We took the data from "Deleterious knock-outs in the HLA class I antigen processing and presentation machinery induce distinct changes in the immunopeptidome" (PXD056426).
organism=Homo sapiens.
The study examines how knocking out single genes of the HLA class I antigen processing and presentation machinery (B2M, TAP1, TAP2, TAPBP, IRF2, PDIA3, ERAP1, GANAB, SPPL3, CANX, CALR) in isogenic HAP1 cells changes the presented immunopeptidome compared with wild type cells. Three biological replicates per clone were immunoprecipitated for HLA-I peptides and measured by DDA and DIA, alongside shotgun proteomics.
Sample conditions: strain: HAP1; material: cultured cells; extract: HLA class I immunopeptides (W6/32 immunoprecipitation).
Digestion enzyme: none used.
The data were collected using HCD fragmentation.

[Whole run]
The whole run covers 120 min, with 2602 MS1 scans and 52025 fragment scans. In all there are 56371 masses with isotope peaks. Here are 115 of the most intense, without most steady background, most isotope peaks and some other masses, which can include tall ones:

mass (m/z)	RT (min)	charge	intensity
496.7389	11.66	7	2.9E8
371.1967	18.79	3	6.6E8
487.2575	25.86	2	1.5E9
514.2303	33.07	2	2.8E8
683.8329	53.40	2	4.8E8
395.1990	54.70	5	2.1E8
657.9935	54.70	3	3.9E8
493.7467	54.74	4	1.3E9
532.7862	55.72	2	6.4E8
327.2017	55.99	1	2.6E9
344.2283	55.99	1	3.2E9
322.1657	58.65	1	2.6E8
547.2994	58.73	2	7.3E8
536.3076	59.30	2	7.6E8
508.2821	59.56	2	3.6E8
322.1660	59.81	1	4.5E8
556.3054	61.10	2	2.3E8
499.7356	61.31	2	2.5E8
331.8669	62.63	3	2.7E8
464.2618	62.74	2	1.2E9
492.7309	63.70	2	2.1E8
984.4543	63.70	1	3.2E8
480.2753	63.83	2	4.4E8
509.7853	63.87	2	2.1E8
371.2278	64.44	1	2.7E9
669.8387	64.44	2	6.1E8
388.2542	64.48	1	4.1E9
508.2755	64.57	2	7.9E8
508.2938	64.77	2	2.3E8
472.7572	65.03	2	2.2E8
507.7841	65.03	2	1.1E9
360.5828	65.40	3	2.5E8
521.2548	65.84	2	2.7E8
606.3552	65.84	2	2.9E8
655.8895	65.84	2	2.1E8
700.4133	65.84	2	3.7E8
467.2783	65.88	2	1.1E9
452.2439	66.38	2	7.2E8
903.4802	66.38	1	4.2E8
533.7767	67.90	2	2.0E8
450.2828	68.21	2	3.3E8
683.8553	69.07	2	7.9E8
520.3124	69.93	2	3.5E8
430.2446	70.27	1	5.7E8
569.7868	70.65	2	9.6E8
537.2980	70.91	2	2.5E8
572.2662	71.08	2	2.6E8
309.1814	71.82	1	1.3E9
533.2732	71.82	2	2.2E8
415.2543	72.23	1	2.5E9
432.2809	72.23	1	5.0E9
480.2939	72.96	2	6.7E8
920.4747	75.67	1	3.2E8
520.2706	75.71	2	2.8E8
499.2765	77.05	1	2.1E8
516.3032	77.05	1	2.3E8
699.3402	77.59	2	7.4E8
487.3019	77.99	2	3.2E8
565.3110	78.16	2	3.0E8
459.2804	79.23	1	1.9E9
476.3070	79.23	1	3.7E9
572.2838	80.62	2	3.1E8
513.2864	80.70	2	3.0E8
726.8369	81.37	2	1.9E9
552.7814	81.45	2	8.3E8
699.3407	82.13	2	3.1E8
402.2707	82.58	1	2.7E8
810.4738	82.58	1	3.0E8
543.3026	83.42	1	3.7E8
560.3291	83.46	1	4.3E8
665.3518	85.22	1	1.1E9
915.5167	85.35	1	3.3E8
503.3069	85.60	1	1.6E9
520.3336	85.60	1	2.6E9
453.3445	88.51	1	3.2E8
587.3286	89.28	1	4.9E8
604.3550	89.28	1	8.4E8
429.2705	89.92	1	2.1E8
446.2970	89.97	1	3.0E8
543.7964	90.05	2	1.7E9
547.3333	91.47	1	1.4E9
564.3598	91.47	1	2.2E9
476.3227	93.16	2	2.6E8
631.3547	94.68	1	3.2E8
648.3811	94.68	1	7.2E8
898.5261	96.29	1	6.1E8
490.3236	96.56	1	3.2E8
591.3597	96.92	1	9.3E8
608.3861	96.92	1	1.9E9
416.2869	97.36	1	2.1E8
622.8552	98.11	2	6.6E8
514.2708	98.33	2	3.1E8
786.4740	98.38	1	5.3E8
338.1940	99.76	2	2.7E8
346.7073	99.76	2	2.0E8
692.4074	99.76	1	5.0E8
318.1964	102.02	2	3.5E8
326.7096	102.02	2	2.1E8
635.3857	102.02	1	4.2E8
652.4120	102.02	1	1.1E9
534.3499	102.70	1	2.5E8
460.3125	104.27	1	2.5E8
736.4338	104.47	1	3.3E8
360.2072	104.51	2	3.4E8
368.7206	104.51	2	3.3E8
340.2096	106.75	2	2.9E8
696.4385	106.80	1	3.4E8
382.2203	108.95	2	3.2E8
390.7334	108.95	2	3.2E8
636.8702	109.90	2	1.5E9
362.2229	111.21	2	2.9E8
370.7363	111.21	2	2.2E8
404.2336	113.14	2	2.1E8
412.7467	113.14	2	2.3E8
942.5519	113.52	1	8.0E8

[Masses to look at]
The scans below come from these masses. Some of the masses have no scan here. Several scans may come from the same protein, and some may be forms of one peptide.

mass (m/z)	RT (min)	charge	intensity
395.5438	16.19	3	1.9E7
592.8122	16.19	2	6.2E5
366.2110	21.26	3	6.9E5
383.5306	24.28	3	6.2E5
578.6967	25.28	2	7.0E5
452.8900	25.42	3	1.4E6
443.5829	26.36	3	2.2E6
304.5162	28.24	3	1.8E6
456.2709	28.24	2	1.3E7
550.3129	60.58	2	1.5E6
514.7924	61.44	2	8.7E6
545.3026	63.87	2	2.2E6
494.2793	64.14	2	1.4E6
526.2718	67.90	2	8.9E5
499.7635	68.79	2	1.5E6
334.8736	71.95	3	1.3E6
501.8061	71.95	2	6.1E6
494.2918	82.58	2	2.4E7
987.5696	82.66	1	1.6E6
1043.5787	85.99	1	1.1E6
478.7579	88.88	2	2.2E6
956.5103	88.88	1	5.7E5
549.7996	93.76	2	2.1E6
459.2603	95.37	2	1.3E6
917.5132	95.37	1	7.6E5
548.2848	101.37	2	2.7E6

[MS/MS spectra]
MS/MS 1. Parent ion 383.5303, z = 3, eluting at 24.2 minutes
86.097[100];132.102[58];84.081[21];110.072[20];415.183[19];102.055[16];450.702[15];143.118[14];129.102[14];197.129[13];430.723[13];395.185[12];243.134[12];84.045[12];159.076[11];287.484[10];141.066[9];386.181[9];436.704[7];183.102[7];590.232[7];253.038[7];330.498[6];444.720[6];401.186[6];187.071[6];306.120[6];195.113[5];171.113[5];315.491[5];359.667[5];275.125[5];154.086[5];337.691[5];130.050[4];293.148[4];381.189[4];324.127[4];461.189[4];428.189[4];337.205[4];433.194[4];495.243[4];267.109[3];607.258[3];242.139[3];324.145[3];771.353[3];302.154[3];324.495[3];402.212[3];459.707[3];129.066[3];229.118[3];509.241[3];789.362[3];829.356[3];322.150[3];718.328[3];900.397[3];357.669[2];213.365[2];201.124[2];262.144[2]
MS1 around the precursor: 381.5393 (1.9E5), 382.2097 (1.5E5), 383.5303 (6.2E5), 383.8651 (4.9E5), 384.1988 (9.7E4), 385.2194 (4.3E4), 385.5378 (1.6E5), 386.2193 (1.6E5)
Peptide matches: {"GEHHEKAVEL": 0.99}
Source protein: Protein lin-7 homolog A (LIN7A, O14910) (or a close relative)
Marked peaks: 84.045 [immonium E-H2O] | 84.081 [immonium K-NH3] | 86.097 [immonium L/I] | 102.055 [immonium E] | 110.072 [immonium H] | 132.102 [y1+] | 143.118 [AV-CO internal] | 159.076 [a2+] | 171.113 [AV internal] | 187.071 [b2+] | 201.124 [VE-CO internal] | 229.118 [VE internal] | 243.134 [y2-H2O+] | 267.109 [EH internal] | 275.125 [HH internal] | 306.120 [b3-H2O+] | 324.127 [b3+] | 359.667 [b6++] | 386.181 [b7-H2O++] | 395.185 [b7++] | 433.194 [a4+] | 444.720 [b8++] | 461.189 [b4+] | 509.241 [b9++] | 590.232 [b5+] | 718.328 [b6+] | 771.353 [b7-H2O+] | 789.362 [b7+]

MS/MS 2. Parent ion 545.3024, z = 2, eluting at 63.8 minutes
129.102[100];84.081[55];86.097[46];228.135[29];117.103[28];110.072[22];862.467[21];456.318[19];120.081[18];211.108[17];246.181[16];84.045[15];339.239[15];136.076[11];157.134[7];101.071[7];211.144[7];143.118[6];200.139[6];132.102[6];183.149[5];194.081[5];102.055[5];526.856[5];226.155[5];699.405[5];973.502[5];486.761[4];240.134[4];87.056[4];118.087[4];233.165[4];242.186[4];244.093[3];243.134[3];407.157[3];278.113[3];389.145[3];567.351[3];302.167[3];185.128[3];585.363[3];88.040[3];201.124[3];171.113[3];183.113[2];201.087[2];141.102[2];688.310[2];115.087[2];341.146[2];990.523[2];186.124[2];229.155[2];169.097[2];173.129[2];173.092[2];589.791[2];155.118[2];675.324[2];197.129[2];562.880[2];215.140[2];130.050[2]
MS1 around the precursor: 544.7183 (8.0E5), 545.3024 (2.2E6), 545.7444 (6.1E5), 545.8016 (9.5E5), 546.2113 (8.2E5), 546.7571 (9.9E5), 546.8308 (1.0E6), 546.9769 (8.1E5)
Peptide matches: {"VQYNEPLKV": 0.99}
Source protein: Protein RRP5 homolog (PDCD11, Q14690)
Marked peaks: 84.045 [immonium E-H2O] | 84.081 [immonium K-NH3] | 86.097 [immonium L/I] | 87.056 [immonium N] | 101.071 [immonium Q] | 102.055 [immonium E] | 118.087 [y1+] | 136.076 [immonium Y] | 200.139 [a2+] | 211.108 [b2-NH3+] | 228.135 [b2+] | 229.155 [y2-NH3+] | 246.181 [y2+] | 339.239 [PLK internal] | 341.146 [NEP internal] | 389.145 [YNE-H2O internal] | 407.157 [YNE internal] | 456.318 [y4+] | 486.761 [b8++] | 567.351 [y5-H2O+] | 585.363 [y5+] | 699.405 [y6+] | 862.467 [y7+] | 973.502 [y8-NH3+] | 990.523 [y8+]

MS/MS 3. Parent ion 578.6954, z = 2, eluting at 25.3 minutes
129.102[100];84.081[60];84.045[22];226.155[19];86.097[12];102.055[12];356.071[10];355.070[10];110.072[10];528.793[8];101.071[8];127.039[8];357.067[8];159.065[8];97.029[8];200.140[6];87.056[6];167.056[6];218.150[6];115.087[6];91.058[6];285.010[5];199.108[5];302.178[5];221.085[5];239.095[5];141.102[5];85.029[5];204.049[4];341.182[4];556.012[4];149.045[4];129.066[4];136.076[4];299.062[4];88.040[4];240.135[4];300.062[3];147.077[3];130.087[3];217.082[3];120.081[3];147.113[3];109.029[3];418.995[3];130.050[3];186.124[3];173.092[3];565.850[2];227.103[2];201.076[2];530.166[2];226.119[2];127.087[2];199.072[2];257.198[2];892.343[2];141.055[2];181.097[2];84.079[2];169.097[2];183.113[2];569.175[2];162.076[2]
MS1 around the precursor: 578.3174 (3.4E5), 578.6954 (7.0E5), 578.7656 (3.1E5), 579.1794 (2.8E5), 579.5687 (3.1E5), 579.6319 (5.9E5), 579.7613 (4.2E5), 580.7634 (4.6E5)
Peptide matches: none found

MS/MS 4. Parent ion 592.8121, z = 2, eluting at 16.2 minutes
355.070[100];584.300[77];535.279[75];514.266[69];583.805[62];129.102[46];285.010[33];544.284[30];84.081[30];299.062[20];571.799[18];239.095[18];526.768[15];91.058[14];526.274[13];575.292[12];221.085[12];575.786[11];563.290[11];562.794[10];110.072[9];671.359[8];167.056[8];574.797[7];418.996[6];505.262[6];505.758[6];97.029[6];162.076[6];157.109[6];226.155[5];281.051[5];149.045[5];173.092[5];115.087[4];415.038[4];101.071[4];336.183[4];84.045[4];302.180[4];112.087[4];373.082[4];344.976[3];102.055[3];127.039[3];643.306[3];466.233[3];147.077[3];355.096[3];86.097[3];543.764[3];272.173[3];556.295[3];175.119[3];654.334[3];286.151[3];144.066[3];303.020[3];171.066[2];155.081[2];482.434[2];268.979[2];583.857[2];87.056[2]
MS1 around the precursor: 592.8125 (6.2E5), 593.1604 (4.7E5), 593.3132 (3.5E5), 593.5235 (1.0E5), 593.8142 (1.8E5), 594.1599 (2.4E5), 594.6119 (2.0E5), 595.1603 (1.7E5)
Peptide matches: {"REIDERNRP": 0.95}
Source protein: Splicing factor 3B subunit 1 (SF3B1, O75533)
Marked peaks: 84.045 [immonium E-H2O] | 86.097 [immonium L/I] | 87.056 [immonium N] | 102.055 [immonium E] | 112.087 [immonium R-NH3] | 272.173 [y2+] | 286.151 [b2+] | 336.183 [y5++] | 505.758 [y8-H2O++] | 514.266 [b4+] | 526.274 [b8-H2O++] | 526.768 [b8-NH3++] | 535.279 [b8++] | 556.295 [ERNR internal] | 583.805 [parent-H2O++] | 584.300 [parent-NH3++] | 643.306 [b5+] | 654.334 [y5-NH3+] | 671.359 [y5+]

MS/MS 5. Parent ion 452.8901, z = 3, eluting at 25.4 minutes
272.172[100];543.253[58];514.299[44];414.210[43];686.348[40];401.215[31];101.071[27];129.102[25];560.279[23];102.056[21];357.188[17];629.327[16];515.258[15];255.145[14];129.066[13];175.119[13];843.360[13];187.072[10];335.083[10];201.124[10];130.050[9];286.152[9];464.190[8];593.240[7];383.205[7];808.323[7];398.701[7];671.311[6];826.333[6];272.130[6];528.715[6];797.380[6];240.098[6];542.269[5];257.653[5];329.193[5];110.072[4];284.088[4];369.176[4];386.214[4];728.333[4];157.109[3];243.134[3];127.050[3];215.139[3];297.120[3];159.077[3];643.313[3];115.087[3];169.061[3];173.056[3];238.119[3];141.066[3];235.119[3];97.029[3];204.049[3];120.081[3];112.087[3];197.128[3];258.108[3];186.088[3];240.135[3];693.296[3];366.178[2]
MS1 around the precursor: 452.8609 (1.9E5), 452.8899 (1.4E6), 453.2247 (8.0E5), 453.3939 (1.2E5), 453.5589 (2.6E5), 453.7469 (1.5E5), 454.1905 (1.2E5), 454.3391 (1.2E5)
Peptide matches: {"REAGEQGDIEPR": 0.99}
Source protein: Ras GTPase-activating protein-binding protein 1 (G3BP1, Q13283)
Marked peaks: 101.071 [immonium Q] | 102.056 [immonium E] | 112.087 [immonium R-NH3] | 129.066 [AG internal] | 157.109 [y1-H2O+] | 159.077 [GE-CO internal] | 169.061 [GE-H2O internal] | 173.056 [GD internal] | 175.119 [y1+] | 186.088 [QG internal] | 187.072 [GE internal] | 215.139 [IE-CO internal] | 240.098 [EQ-H2O internal] | 243.134 [IE internal] | 255.145 [y2-NH3+] | 257.653 [y4++] | 258.108 [EQ internal] | 272.130 [b5++] | 272.172 [y2+] | 286.152 [b2+] | 329.193 [a3+] | 357.188 [b3+] | 383.205 [y3-H2O+] | 386.214 [a4+] | 398.701 [y7-H2O++] | 401.215 [y3+] | 414.210 [b4+] | 514.299 [y4+] | 515.258 [a5+] | 543.253 [b5+] | 629.327 [y5+] | 643.313 [a6+] | 671.311 [b6+] | 686.348 [y6+] | 728.333 [b7+] | 797.380 [y7-NH3+] | 826.333 [b8-NH3+] | 843.360 [b8+]

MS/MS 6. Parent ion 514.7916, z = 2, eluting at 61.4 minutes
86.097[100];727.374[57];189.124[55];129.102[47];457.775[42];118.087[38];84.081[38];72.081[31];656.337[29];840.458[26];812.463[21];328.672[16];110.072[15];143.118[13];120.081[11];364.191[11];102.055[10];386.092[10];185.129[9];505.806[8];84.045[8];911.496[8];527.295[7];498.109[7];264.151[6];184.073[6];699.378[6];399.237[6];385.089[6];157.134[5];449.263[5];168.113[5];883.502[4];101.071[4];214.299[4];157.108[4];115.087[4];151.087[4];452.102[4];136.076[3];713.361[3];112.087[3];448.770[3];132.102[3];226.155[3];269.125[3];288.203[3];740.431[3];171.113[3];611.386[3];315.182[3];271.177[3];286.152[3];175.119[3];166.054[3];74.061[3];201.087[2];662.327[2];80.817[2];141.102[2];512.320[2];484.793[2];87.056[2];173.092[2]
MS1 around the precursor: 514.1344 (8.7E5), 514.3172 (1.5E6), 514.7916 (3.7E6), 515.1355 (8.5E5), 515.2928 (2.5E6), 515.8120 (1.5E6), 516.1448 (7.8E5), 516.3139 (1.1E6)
Peptide matches: {"REIQEAIAV": 0.99}
Source protein: Transcriptional regulator QRICH1 (QRICH1, Q2TAL8)
Marked peaks: 72.081 [immonium V] | 84.045 [immonium E-H2O] | 86.097 [immonium L/I] | 101.071 [immonium Q] | 102.055 [immonium E] | 112.087 [immonium R-NH3] | 118.087 [y1+] | 157.134 [AI-CO internal] | 171.113 [y2-H2O+] | 173.092 [EA-CO internal] | 185.129 [AI internal] | 189.124 [y2+] | 201.087 [EA internal] | 264.151 [b4++] | 269.125 [b2-NH3+] | 286.152 [b2+] | 328.672 [b5++] | 364.191 [b6++] | 399.237 [b3+] | 527.295 [b4+] | 656.337 [b5+] | 699.378 [a6+] | 727.374 [b6+] | 812.463 [a7+] | 840.458 [b7+] | 883.502 [a8+] | 911.496 [b8+]

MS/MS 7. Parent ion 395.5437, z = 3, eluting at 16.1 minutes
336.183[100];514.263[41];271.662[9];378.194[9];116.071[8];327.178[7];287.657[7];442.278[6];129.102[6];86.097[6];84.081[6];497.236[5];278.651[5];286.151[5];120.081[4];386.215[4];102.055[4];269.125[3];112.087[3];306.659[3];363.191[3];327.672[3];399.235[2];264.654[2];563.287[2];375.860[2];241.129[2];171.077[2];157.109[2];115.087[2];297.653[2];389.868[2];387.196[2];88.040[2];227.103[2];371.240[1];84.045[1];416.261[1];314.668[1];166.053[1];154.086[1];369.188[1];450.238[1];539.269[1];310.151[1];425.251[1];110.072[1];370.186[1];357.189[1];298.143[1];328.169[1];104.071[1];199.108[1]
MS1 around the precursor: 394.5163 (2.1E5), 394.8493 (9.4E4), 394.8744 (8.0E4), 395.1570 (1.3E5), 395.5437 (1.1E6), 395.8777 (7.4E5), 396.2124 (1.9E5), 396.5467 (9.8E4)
The same neutral mass as scan 4, at another charge and at about the same time. Shared peaks include that scan's b2+, b4+ and y5++.
Peptide matches: {"REIDERNRP": 0.99}
Source protein: Splicing factor 3B subunit 1 (SF3B1, O75533)
Marked peaks: 84.045 [immonium E-H2O] | 86.097 [immonium L/I] | 88.040 [immonium D] | 102.055 [immonium E] | 112.087 [immonium R-NH3] | 116.071 [y1+] | 269.125 [b2-NH3+] | 271.662 [y4++] | 286.151 [b2+] | 327.178 [y5-H2O++] | 327.672 [y5-NH3++] | 336.183 [y5++] | 369.188 [y3-NH3+] | 371.240 [a3+] | 386.215 [y3+] | 389.868 [parent-NH3+++] | 399.235 [b3+] | 450.238 [y7++] | 497.236 [b4-NH3+] | 514.263 [b4+]

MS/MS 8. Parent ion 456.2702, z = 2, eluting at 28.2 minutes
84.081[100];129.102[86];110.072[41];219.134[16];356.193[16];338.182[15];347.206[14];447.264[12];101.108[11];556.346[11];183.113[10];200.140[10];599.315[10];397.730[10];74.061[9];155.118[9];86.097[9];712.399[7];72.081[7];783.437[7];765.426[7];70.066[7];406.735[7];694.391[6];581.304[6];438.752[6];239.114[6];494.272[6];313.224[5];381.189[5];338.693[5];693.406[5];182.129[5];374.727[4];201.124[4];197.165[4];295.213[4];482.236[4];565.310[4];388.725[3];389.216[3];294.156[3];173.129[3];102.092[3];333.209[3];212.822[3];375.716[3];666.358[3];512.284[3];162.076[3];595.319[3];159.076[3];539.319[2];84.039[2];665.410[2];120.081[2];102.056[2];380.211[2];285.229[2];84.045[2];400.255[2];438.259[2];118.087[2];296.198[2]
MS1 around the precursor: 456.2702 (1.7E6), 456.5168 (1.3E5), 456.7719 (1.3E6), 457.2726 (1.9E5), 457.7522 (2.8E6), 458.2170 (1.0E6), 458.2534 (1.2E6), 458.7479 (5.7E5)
Peptide matches: {"KAISGVHTV": 0.99}
Source protein: Eukaryotic translation initiation factor 2 subunit 3 (EIF2S3, P41091) (or a close relative)
Marked peaks: 72.081 [immonium V] | 74.061 [immonium T] | 84.081 [immonium K-NH3] | 86.097 [immonium L/I] | 101.108 [a1+] | 110.072 [immonium H] | 118.087 [y1+] | 182.129 [b2-H2O+] | 183.113 [b2-NH3+] | 200.140 [b2+] | 201.124 [y2-H2O+] | 219.134 [y2+] | 239.114 [HT internal] | 285.229 [a3+] | 294.156 [GVH internal] | 295.213 [b3-H2O+] | 296.198 [b3-NH3+] | 313.224 [b3+] | 338.182 [y3-H2O+] | 338.693 [b7-NH3++] | 347.206 [b7++] | 356.193 [y3+] | 381.189 [SGVH internal] | 388.725 [b8-H2O++] | 389.216 [b8-NH3++] | 397.730 [b8++] | 400.255 [b4+] | 447.264 [parent-H2O++] | 494.272 [y5-H2O+] | 512.284 [y5+] | 539.319 [b6-NH3+] | 556.346 [b6+] | 581.304 [y6-H2O+] | 599.315 [y6+] | 665.410 [a7+] | 693.406 [b7+] | 694.391 [y7-H2O+] | 712.399 [y7+] | 765.426 [y8-H2O+] | 783.437 [y8+]

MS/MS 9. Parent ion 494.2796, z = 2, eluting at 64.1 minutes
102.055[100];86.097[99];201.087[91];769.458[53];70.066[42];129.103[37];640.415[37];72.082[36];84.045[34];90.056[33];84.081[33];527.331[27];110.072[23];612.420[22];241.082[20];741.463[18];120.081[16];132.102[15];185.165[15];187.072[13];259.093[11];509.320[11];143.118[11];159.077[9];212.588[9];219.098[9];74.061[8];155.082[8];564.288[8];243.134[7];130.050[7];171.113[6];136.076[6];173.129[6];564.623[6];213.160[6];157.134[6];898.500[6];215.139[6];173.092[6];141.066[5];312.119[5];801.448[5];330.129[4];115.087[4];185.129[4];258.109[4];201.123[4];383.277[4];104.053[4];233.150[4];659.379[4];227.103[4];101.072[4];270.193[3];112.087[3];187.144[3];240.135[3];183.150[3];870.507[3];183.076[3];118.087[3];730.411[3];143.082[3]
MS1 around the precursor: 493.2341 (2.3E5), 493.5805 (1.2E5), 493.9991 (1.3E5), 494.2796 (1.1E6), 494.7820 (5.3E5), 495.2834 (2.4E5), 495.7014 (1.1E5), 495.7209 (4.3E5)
Peptide matches: {"RLLGSLEEA": 0.95}
Source protein: Rootletin (CROCC, Q5TZA2)
Marked peaks: 84.045 [immonium E-H2O] | 86.097 [immonium L/I] | 90.056 [y1+] | 102.055 [immonium E] | 112.087 [immonium R-NH3] | 201.087 [y2-H2O+] | 219.098 [y2+] | 270.193 [b2+] | 330.129 [y3-H2O+] | 383.277 [b3+] | 509.320 [b5-H2O+] | 527.331 [b5+] | 612.420 [a6+] | 640.415 [b6+] | 741.463 [a7+] | 769.458 [b7+] | 870.507 [a8+] | 898.500 [b8+]

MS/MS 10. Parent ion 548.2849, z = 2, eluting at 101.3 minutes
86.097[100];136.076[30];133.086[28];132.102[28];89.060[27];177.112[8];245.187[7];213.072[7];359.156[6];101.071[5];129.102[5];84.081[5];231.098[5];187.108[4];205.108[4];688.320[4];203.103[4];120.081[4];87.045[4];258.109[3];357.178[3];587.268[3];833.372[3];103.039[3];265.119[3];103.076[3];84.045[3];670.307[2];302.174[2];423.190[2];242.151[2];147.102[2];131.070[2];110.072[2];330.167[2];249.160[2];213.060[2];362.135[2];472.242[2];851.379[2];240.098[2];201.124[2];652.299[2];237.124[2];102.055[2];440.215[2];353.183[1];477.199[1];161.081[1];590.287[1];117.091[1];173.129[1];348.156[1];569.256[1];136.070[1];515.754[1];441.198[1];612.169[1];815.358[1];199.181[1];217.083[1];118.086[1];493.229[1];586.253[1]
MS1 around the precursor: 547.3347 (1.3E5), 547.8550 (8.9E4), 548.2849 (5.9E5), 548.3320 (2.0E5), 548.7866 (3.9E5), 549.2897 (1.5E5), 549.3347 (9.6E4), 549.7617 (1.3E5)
Peptide matches: {"TEQLDTYIL": 0.99}
Source protein: Kelch-like protein 22 (KLHL22, Q53GT1)
Marked peaks: 84.045 [immonium E-H2O] | 86.097 [immonium L/I] | 101.071 [immonium Q] | 102.055 [immonium E] | 132.102 [y1+] | 136.076 [immonium Y] | 203.103 [a2+] | 217.083 [DT internal] | 231.098 [b2+] | 237.124 [TY-CO internal] | 240.098 [EQ-H2O internal] | 242.151 [QL internal] | 245.187 [y2+] | 258.109 [EQ internal] | 265.119 [TY internal] | 330.167 [LDT internal] | 357.178 [QLD internal] | 359.156 [b3+] | 472.242 [b4+] | 493.229 [LDTY internal] | 569.256 [b5-H2O+] | 587.268 [b5+] | 670.307 [b6-H2O+] | 688.320 [b6+] | 833.372 [b7-H2O+] | 851.379 [b7+]

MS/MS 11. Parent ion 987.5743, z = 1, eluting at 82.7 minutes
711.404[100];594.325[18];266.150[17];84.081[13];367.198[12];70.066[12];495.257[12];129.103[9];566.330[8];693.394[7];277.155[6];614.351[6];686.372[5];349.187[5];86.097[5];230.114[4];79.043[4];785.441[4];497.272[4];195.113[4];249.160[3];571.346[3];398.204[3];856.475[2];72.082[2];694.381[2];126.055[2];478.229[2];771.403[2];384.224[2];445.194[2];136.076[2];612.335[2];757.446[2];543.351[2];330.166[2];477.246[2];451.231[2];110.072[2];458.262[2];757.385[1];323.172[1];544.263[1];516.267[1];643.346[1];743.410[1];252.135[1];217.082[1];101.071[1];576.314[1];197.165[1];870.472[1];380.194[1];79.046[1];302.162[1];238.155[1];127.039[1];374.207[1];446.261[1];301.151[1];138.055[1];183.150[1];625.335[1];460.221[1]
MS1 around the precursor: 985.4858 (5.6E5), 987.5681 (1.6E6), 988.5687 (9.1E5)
Peptide matches: {"KLSEIDVAL": 0.80, "TLKDLDVAL": 0.10}
The fragments do not clearly separate these candidates.
Source protein: EF-hand domain-containing protein D1 (EFHD1, Q9BUP0), if the peptide is right
Marked peaks (top candidate): 72.082 [immonium V] | 84.081 [immonium K-NH3] | 86.097 [immonium L/I] | 458.262 [b4+] | 543.351 [a5+] | 571.346 [b5+] | 686.372 [b6+] | 757.446 [a7+] | 785.441 [b7+] | 856.475 [b8+]
Looks chimeric with: YLPPATQVV, 1+, precursor 987.55. Ions: 277.155 [b2+] | 374.207 [b3+] | 446.261 [y4+] | 614.351 [y6+] | 643.346 [b6+] | 711.404 [y7+] | 771.403 [b7+] | 870.472 [b8+]

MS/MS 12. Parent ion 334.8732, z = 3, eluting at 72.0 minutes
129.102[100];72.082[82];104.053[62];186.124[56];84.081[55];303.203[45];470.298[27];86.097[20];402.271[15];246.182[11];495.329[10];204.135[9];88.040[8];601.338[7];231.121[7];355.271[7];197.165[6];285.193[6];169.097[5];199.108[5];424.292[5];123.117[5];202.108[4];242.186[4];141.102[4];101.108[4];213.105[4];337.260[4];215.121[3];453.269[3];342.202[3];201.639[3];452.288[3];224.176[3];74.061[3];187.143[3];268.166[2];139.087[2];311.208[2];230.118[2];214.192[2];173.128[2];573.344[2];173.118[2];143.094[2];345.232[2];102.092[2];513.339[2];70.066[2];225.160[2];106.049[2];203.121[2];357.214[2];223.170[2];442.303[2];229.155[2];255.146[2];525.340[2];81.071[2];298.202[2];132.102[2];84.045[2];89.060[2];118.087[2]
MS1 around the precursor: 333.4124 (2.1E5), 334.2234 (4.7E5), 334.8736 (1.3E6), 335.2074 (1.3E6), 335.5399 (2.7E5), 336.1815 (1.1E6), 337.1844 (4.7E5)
Peptide matches: {"KLLDMVGKV": 0.99}
Source protein: GTP-binding protein Rheb (RHEB, Q15382)
Marked peaks: 72.082 [immonium V] | 84.081 [immonium K-NH3] | 86.097 [immonium L/I] | 88.040 [immonium D] | 101.108 [a1+] | 104.053 [immonium M] | 118.087 [y1+] | 186.124 [GK internal] | 201.639 [y4++] | 214.192 [a2+] | 224.176 [b2-H2O+] | 225.160 [b2-NH3+] | 229.155 [y2-NH3+] | 242.186 [b2+] | 246.182 [y2+] | 285.193 [y3-H2O+] | 303.203 [y3+] | 337.260 [b3-H2O+] | 342.202 [LLD internal] | 355.271 [b3+] | 402.271 [y4+] | 442.303 [a4+] | 452.288 [b4-H2O+] | 453.269 [b4-NH3+] | 470.298 [b4+] | 573.344 [a5+] | 601.338 [b5+]

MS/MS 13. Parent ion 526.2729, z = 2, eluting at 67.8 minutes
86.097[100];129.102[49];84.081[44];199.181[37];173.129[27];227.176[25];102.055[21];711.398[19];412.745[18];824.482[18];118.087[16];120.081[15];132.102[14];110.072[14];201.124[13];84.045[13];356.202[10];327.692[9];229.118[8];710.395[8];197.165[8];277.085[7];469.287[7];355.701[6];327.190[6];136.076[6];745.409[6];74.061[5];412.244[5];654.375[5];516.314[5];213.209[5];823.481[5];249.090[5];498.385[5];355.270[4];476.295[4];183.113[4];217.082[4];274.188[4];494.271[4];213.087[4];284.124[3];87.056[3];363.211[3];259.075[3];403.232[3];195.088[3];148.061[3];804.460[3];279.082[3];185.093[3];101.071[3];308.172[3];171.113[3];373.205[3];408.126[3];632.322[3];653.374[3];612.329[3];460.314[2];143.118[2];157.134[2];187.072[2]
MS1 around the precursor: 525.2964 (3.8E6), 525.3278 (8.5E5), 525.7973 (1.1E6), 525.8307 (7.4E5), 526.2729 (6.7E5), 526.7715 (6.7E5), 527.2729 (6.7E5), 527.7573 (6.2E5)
Peptide matches: {"M[Oxidation]ETDVKSLI": 0.85}
Source protein: Cullin-7 (CUL7, Q14999)
Marked peaks: 74.061 [immonium T] | 84.045 [immonium E-H2O] | 84.081 [immonium K-NH3] | 86.097 [immonium L/I] | 102.055 [immonium E] | 132.102 [y1+] | 213.087 [b2-CH4SO+] | 249.090 [a2+] | 259.075 [b2-H2O+] | 277.085 [b2+] | 460.314 [y4+] | 494.271 [parent-CH4SO++]
Looks chimeric with: LLIGHLERV, 2+, precursor 525.33. Ions: 118.087 [y1+] | 227.176 [b2+] | 274.188 [y2+] | 403.232 [y3+] | 516.314 [y4+] | 653.374 [y5+] | 710.395 [y6+] | 823.481 [y7+]

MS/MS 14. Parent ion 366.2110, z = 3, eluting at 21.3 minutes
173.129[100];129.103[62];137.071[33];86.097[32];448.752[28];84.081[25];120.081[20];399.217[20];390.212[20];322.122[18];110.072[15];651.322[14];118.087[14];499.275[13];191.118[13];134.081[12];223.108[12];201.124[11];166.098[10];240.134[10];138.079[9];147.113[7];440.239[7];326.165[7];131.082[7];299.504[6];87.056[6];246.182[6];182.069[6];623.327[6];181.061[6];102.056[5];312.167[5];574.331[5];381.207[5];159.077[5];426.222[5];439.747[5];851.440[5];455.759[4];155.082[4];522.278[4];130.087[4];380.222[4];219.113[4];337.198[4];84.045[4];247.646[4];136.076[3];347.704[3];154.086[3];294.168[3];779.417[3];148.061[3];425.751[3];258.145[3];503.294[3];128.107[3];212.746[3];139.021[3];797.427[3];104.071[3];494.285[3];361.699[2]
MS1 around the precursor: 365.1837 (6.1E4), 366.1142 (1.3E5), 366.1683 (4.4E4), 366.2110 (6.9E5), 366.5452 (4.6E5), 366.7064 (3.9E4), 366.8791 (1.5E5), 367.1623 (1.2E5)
Peptide matches: {"SLHREVEKV": 0.99}
Source protein: Nuclear pore glycoprotein p62 (NUP62, P37198)
Marked peaks: 84.045 [immonium E-H2O] | 84.081 [immonium K-NH3] | 86.097 [immonium L/I] | 102.056 [immonium E] | 110.072 [immonium H] | 118.087 [y1+] | 173.129 [a2+] | 201.124 [b2+] | 246.182 [y2+] | 247.646 [b4++] | 299.504 [y7+++] | 312.167 [b5++] | 337.198 [y8+++] | 361.699 [b6++] | 380.222 [y6++] | 426.222 [b7++] | 439.747 [y7-H2O++] | 440.239 [y7-NH3++] | 448.752 [y7++] | 494.285 [b4+] | 522.278 [HREV internal] | 623.327 [b5+] | 851.440 [b7+]

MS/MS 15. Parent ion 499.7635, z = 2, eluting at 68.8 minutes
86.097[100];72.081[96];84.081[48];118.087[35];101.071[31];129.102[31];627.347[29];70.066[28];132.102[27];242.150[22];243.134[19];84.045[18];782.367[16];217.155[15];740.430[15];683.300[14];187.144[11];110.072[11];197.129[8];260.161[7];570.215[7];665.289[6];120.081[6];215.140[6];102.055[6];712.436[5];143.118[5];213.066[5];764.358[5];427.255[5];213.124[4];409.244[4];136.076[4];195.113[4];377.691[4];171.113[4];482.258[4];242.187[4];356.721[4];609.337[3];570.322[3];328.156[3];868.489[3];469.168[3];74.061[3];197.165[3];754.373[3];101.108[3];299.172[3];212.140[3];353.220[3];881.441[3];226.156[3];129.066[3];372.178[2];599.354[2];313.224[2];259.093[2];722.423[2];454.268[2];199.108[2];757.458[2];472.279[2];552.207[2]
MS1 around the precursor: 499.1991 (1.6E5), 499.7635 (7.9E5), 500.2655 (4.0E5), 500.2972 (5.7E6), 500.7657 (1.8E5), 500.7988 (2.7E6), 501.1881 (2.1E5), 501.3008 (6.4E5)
Peptide matches: {"SEDHTLVVV": 0.99}
Source protein: F-box/WD repeat-containing protein 9 (FBXW9, Q5XUX1)
Marked peaks: 72.081 [immonium V] | 74.061 [immonium T] | 84.045 [immonium E-H2O] | 86.097 [immonium L/I] | 102.055 [immonium E] | 110.072 [immonium H] | 118.087 [y1+] | 187.144 [TL-CO internal] | 197.129 [TL-H2O internal] | 215.140 [TL internal] | 217.155 [y2+] | 469.168 [b4+] | 552.207 [b5-H2O+] | 570.215 [b5+] | 665.289 [b6-H2O+] | 683.300 [b6+] | 754.373 [a7+] | 764.358 [b7-H2O+] | 782.367 [b7+] | 881.441 [b8+]

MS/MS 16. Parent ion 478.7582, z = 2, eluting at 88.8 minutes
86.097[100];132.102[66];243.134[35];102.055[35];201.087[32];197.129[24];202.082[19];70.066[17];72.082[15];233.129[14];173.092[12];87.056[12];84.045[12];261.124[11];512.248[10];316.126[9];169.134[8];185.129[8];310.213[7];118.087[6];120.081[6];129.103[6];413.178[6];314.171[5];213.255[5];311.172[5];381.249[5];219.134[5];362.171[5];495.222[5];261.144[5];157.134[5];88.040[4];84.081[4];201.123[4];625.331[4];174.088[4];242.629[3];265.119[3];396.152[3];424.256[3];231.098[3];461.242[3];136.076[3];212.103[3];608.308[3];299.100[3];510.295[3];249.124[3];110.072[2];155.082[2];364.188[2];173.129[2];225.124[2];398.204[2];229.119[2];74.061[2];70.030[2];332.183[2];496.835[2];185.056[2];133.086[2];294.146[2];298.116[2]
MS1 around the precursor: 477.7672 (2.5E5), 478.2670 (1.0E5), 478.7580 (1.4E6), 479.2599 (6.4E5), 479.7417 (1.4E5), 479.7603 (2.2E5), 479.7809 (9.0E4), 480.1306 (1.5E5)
Peptide matches: {"NSNPVIAEL": 0.99}
Source protein: Phosphatase and actin regulator 4 (PHACTR4, Q8IZ21)
Marked peaks: 70.066 [immonium P] | 72.082 [immonium V] | 84.045 [immonium E-H2O] | 86.097 [immonium L/I] | 87.056 [a1+] | 102.055 [immonium E] | 132.102 [y1+] | 157.134 [IA-CO internal] | 169.134 [PV-CO internal] | 173.092 [AE-CO internal] | 174.088 [a2+] | 185.056 [b2-NH3+] | 185.129 [IA internal] | 197.129 [PV internal] | 201.087 [AE internal] | 202.082 [b2+] | 212.103 [NP internal] | 243.134 [y2-H2O+] | 261.144 [y2+] | 298.116 [b3-H2O+] | 299.100 [b3-NH3+] | 310.213 [PVI internal] | 311.172 [NPV internal] | 314.171 [y3-H2O+] | 316.126 [b3+] | 332.183 [y3+] | 381.249 [PVIA internal] | 396.152 [b4-NH3+] | 398.204 [SNPV internal] | 413.178 [b4+] | 424.256 [NPVI internal] | 495.222 [b5-NH3+] | 510.295 [PVIAE internal] | 512.248 [b5+] | 608.308 [b6-NH3+] | 625.331 [b6+]

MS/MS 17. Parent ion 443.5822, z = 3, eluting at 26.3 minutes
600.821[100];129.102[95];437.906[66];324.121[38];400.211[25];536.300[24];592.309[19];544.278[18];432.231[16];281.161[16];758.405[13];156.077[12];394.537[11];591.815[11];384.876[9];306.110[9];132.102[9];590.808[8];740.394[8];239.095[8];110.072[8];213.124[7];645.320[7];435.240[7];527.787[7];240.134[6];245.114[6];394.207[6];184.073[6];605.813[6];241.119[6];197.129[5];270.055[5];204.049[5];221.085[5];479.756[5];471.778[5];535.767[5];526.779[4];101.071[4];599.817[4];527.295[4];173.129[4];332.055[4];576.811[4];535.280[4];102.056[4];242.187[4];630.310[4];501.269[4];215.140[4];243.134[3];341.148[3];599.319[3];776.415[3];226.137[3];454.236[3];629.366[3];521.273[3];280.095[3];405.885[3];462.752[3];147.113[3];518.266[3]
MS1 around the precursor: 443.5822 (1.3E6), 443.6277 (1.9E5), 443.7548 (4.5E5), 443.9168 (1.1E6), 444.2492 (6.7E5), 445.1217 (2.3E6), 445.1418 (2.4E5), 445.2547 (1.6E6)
Peptide matches: {"KEEREIRQQL": 0.90}
Source protein: Splicing factor 3B subunit 1 (SF3B1, O75533)
Marked peaks: 101.071 [immonium Q] | 102.056 [immonium E] | 132.102 [y1+] | 240.134 [b2-H2O+] | 241.119 [b2-NH3+] | 243.134 [y2-NH3+] | 437.906 [parent-NH3+++] | 462.752 [b7-NH3++] | 471.778 [y7++] | 526.779 [b8-NH3++] | 527.295 [y4-NH3+] | 527.787 [y8-NH3++] | 536.300 [y8++] | 590.808 [b9-NH3++] | 591.815 [y9-H2O++] | 592.309 [y9-NH3++] | 599.319 [b9++] | 599.817 [b9++ M+1] | 600.821 [y9++]

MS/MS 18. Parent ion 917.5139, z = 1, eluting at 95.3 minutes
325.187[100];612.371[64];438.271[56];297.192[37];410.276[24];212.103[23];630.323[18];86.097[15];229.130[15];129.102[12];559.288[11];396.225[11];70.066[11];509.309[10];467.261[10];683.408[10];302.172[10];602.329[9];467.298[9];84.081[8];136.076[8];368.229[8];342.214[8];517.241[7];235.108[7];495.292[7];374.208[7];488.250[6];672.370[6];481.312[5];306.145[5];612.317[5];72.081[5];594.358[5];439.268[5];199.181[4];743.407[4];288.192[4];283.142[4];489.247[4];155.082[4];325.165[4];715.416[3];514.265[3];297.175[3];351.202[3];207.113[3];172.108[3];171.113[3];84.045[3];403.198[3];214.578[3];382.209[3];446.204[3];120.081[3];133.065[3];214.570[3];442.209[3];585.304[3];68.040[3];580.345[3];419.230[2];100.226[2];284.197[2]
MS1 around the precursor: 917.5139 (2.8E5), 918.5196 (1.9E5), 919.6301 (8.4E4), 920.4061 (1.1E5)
Peptide matches: {"YAAPGGLIGV": 0.99}
Source protein: Eukaryotic translation initiation factor 2 subunit 3 (EIF2S3, P41091) (or a close relative)
Marked peaks: 70.066 [immonium P] | 72.081 [immonium V] | 86.097 [immonium L/I] | 136.076 [immonium Y] | 207.113 [a2+] | 212.103 [PGG internal] | 235.108 [b2+] | 283.142 [APGG internal] | 284.197 [GLI internal] | 288.192 [y3+] | 306.145 [b3+] | 325.187 [PGGL internal] | 403.198 [b4+] | 438.271 [PGGLI internal] | 442.209 [b5-H2O+] | 489.247 [a6+] | 495.292 [PGGLIG internal] | 517.241 [b6+] | 602.329 [a7+] | 612.317 [b7-H2O+] | 612.371 [y7+] | 630.323 [b7+] | 683.408 [y8+] | 715.416 [a8+] | 743.407 [b8+]

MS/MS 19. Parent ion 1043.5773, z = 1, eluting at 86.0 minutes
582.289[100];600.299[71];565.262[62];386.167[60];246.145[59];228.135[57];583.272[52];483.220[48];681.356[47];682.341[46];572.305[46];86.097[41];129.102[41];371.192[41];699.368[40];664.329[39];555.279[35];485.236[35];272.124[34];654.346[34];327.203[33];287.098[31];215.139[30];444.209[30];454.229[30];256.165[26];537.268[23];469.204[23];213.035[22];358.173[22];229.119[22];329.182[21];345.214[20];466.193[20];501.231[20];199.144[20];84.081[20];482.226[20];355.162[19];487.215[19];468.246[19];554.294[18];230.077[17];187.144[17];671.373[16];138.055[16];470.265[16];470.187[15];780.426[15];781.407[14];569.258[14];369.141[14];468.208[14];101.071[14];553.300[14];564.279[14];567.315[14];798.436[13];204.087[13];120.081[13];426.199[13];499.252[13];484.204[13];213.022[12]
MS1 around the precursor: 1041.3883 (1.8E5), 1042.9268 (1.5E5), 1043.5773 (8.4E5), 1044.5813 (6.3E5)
Peptide matches: {"TLNDGVVVQV": 0.99}
Source protein: Ras GTPase-activating protein-binding protein 1 (G3BP1, Q13283)
Marked peaks: 86.097 [immonium L/I] | 101.071 [immonium Q] | 187.144 [a2+] | 215.139 [b2+] | 228.135 [y2-H2O+] | 246.145 [y2+] | 256.165 [GVV internal] | 272.124 [DGV internal] | 287.098 [NDG internal] | 327.203 [y3-H2O+] | 329.182 [b3+] | 345.214 [y3+] | 371.192 [DGVV internal] | 386.167 [NDGV internal] | 444.209 [b4+] | 483.220 [b5-H2O+] | 484.204 [b5-NH3+] | 501.231 [b5+] | 572.305 [a6+] | 582.289 [b6-H2O+] | 583.272 [b6-NH3+] | 600.299 [b6+] | 671.373 [a7+] | 681.356 [b7-H2O+] | 682.341 [b7-NH3+] | 699.368 [b7+] | 780.426 [b8-H2O+] | 781.407 [b8-NH3+] | 798.436 [b8+]

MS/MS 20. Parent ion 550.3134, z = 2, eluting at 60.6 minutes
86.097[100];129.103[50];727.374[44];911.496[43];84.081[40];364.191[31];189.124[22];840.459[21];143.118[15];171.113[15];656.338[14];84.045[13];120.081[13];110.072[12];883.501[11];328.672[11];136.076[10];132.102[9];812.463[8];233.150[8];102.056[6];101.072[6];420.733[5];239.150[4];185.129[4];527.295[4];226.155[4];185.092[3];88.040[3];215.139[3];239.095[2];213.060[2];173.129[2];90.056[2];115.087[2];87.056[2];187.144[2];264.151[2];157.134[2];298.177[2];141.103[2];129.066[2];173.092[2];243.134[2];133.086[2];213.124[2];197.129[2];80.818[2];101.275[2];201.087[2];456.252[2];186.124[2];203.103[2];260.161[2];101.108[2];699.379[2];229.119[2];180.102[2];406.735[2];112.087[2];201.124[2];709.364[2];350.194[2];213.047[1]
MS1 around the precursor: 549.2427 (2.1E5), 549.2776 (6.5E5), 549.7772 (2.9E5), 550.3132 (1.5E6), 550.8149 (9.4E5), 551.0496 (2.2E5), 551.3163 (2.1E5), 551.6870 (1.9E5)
Relative to scan 6, this peptide measures about 71.04 Da heavier. The peaks in common include scan 6's b4+, b5+, b5++, b6+, b6++, b7+ and b8+. Shifted by that mass: that scan's y1+ to 189.124 (y2+ here), y2+ to 260.161 (y3+ here).
Peptide matches: {"REIQEAIAVA": 0.99}
Source protein: Transcriptional regulator QRICH1 (QRICH1, Q2TAL8)
Marked peaks: 84.045 [immonium E-H2O] | 86.097 [immonium L/I] | 90.056 [y1+] | 101.072 [immonium Q] | 102.056 [immonium E] | 112.087 [immonium R-NH3] | 157.134 [AI-CO internal] | 171.113 [y2-H2O+] | 173.092 [EA-CO internal] | 185.129 [AI internal] | 189.124 [y2+] | 201.087 [EA internal] | 215.139 [EI-CO internal] | 243.134 [EI internal] | 260.161 [y3+] | 328.672 [b5++] | 364.191 [b6++] | 420.733 [b7++] | 456.252 [b8++] | 527.295 [b4+] | 656.338 [b5+] | 699.379 [a6+] | 709.364 [b6-H2O+] | 727.374 [b6+] | 812.463 [a7+] | 840.459 [b7+] | 883.501 [a8+] | 911.496 [b8+]

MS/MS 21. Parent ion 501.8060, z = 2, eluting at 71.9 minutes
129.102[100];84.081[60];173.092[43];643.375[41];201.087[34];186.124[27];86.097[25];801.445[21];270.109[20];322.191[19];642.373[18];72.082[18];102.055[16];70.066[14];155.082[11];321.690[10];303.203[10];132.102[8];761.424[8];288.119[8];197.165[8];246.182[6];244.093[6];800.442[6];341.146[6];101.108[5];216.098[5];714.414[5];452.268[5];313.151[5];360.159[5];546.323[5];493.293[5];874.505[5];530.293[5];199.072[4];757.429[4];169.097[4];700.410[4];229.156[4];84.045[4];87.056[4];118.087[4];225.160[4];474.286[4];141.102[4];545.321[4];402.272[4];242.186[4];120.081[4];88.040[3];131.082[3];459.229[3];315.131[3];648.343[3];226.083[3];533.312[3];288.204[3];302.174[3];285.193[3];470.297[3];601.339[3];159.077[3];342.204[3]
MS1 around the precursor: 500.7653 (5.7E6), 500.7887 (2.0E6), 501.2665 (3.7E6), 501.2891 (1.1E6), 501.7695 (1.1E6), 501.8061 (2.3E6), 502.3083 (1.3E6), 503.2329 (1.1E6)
Same neutral mass as scan 12, at another charge and at about the same time. Shared peaks include that scan's b2+, b4+, b5+, y1+, y2+, y3+ and y4+.
Peptide matches: {"KLLDMVGKV": 0.99}
Source protein: GTP-binding protein Rheb (RHEB, Q15382)
Marked peaks: 72.082 [immonium V] | 84.081 [immonium K-NH3] | 86.097 [immonium L/I] | 88.040 [immonium D] | 101.108 [a1+] | 118.087 [y1+] | 225.160 [b2-NH3+] | 229.156 [y2-NH3+] | 242.186 [b2+] | 246.182 [y2+] | 285.193 [y3-H2O+] | 303.203 [y3+] | 402.272 [y4+] | 470.297 [b4+] | 493.293 [parent-NH3++] | 533.312 [y5+] | 601.339 [b5+] | 648.343 [y6+] | 700.410 [b6+] | 757.429 [b7+] | 761.424 [y7+] | 874.505 [y8+]

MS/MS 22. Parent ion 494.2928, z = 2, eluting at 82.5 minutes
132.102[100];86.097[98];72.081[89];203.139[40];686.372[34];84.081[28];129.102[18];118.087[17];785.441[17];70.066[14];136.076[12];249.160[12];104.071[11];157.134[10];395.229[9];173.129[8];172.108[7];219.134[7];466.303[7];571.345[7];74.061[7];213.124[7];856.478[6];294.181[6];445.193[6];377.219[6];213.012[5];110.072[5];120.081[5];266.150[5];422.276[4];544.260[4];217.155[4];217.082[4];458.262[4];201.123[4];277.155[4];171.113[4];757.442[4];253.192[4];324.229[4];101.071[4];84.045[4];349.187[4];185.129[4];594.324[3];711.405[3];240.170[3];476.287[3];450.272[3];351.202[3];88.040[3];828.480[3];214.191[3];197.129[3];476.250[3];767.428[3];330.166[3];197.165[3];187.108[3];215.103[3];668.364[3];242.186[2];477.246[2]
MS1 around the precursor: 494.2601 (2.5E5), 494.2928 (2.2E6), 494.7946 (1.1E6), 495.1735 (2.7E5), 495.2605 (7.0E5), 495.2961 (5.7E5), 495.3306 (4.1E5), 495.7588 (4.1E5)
Peptide matches: {"KLSEIDVAL": 0.99}
Source protein: EF-hand domain-containing protein D1 (EFHD1, Q9BUP0)
Marked peaks: 72.081 [immonium V] | 84.045 [immonium E-H2O] | 84.081 [immonium K-NH3] | 86.097 [immonium L/I] | 88.040 [immonium D] | 132.102 [y1+] | 171.113 [VA internal] | 173.129 [LS-CO internal] | 185.129 [y2-H2O+] | 187.108 [DV-CO internal] | 201.123 [LS internal] | 203.139 [y2+] | 214.191 [a2+] | 215.103 [DV internal] | 217.082 [SE internal] | 242.186 [b2+] | 330.166 [LSE internal] | 445.193 [SEID internal] | 458.262 [b4+] | 571.345 [b5+] | 668.364 [b6-H2O+] | 686.372 [b6+] | 757.442 [a7+] | 767.428 [b7-H2O+] | 785.441 [b7+] | 828.480 [a8+] | 856.478 [b8+]

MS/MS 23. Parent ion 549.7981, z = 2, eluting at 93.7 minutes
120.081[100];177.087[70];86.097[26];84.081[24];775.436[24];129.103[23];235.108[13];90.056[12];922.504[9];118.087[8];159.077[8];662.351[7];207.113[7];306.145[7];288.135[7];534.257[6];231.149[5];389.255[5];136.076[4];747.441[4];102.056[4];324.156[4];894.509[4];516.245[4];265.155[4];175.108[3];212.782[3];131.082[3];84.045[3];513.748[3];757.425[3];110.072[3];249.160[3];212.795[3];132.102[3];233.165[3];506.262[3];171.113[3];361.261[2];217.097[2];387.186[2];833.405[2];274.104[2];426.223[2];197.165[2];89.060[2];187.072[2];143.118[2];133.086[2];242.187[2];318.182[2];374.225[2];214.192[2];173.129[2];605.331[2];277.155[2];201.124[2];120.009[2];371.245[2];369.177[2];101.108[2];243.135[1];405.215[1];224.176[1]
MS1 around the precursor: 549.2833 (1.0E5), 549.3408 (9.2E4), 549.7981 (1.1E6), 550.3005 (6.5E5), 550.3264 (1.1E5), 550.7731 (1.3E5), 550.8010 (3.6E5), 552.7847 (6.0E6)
Peptide matches: {"KLFSEGLFSA": 0.99}
Source protein: GTPase-activating protein and VPS9 domain-containing protein 1 (GAPVD1, Q14C86)
Marked peaks: 84.045 [immonium E-H2O] | 84.081 [immonium K-NH3] | 86.097 [immonium L/I] | 90.056 [y1+] | 101.108 [a1+] | 102.056 [immonium E] | 120.081 [immonium F] | 143.118 [GL-CO internal] | 159.077 [y2-H2O+] | 171.113 [GL internal] | 177.087 [y2+] | 187.072 [EG internal] | 207.113 [FS-CO internal] | 214.192 [a2+] | 217.097 [FS-H2O internal] | 224.176 [b2-H2O+] | 235.108 [FS internal] | 242.187 [b2+] | 274.104 [SEG internal] | 306.145 [y3-H2O+] | 318.182 [GLF internal] | 324.156 [y3+] | 361.261 [a3+] | 371.245 [b3-H2O+] | 387.186 [SEGL internal] | 389.255 [b3+] | 405.215 [GLFS internal] | 605.331 [b5+] | 662.351 [b6+] | 747.441 [a7+] | 757.425 [b7-H2O+] | 775.436 [b7+] | 894.509 [a8+] | 922.504 [b8+]

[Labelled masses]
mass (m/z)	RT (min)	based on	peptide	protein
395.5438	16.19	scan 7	REIDERNRP	SF3B1
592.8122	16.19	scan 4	REIDERNRP	SF3B1
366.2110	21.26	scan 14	SLHREVEKV	NUP62
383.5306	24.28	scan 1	GEHHEKAVEL	LIN7A (or a close relative)
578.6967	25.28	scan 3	unknown	-
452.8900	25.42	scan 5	REAGEQGDIEPR	G3BP1
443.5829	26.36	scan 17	KEEREIRQQL	SF3B1
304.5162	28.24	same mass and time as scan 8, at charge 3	KAISGVHTV	EIF2S3 (or a close relative)
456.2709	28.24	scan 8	KAISGVHTV	EIF2S3 (or a close relative)
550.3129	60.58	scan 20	REIQEAIAVA	QRICH1
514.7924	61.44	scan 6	REIQEAIAV	QRICH1
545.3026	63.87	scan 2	VQYNEPLKV	PDCD11
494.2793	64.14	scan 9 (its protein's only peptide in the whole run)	RLLGSLEEA	CROCC (rests on one peptide)
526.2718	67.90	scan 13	M[Oxidation]ETDVKSLI	CUL7
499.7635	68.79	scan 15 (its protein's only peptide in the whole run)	SEDHTLVVV	FBXW9 (rests on one peptide)
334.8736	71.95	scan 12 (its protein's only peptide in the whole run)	KLLDMVGKV	RHEB (rests on one peptide)
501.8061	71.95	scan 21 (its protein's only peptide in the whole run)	KLLDMVGKV	RHEB (rests on one peptide)
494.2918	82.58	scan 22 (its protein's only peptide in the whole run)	KLSEIDVAL	EFHD1 (rests on one peptide)
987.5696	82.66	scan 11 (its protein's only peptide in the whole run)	KLSEIDVAL (uncertain)	EFHD1, if the peptide is right (rests on one peptide)
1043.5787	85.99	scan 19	TLNDGVVVQV	G3BP1
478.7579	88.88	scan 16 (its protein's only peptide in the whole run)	NSNPVIAEL	PHACTR4 (rests on one peptide)
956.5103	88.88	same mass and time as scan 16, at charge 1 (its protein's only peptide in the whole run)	NSNPVIAEL	PHACTR4 (rests on one peptide)
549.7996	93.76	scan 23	KLFSEGLFSA	GAPVD1
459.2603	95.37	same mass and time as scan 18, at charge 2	YAAPGGLIGV	EIF2S3 (or a close relative)
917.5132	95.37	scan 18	YAAPGGLIGV	EIF2S3 (or a close relative)
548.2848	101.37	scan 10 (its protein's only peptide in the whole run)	TEQLDTYIL	KLHL22 (rests on one peptide)

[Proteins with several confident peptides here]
- Scans 4, 7 and 17: 2 peptides of Splicing factor 3B subunit 1 (SF3B1, O75533). These scans cover residues 163-172 and 390-398 of its 1304 residues.
- Scans 5 and 19: 2 peptides of Ras GTPase-activating protein-binding protein 1 (G3BP1, Q13283). These scans cover residues 85-94 and 320-331 of its 466 residues.
- Scans 6 and 20: 2 peptides of Transcriptional regulator QRICH1 (QRICH1, Q2TAL8). These scans cover residues 761-770 of its 776 residues.
- Scans 8 and 18: 2 peptides of Eukaryotic translation initiation factor 2 subunit 3 (EIF2S3, P41091). These scans cover residues 59-67 and 330-339 of its 472 residues. Each could also come from a close relative.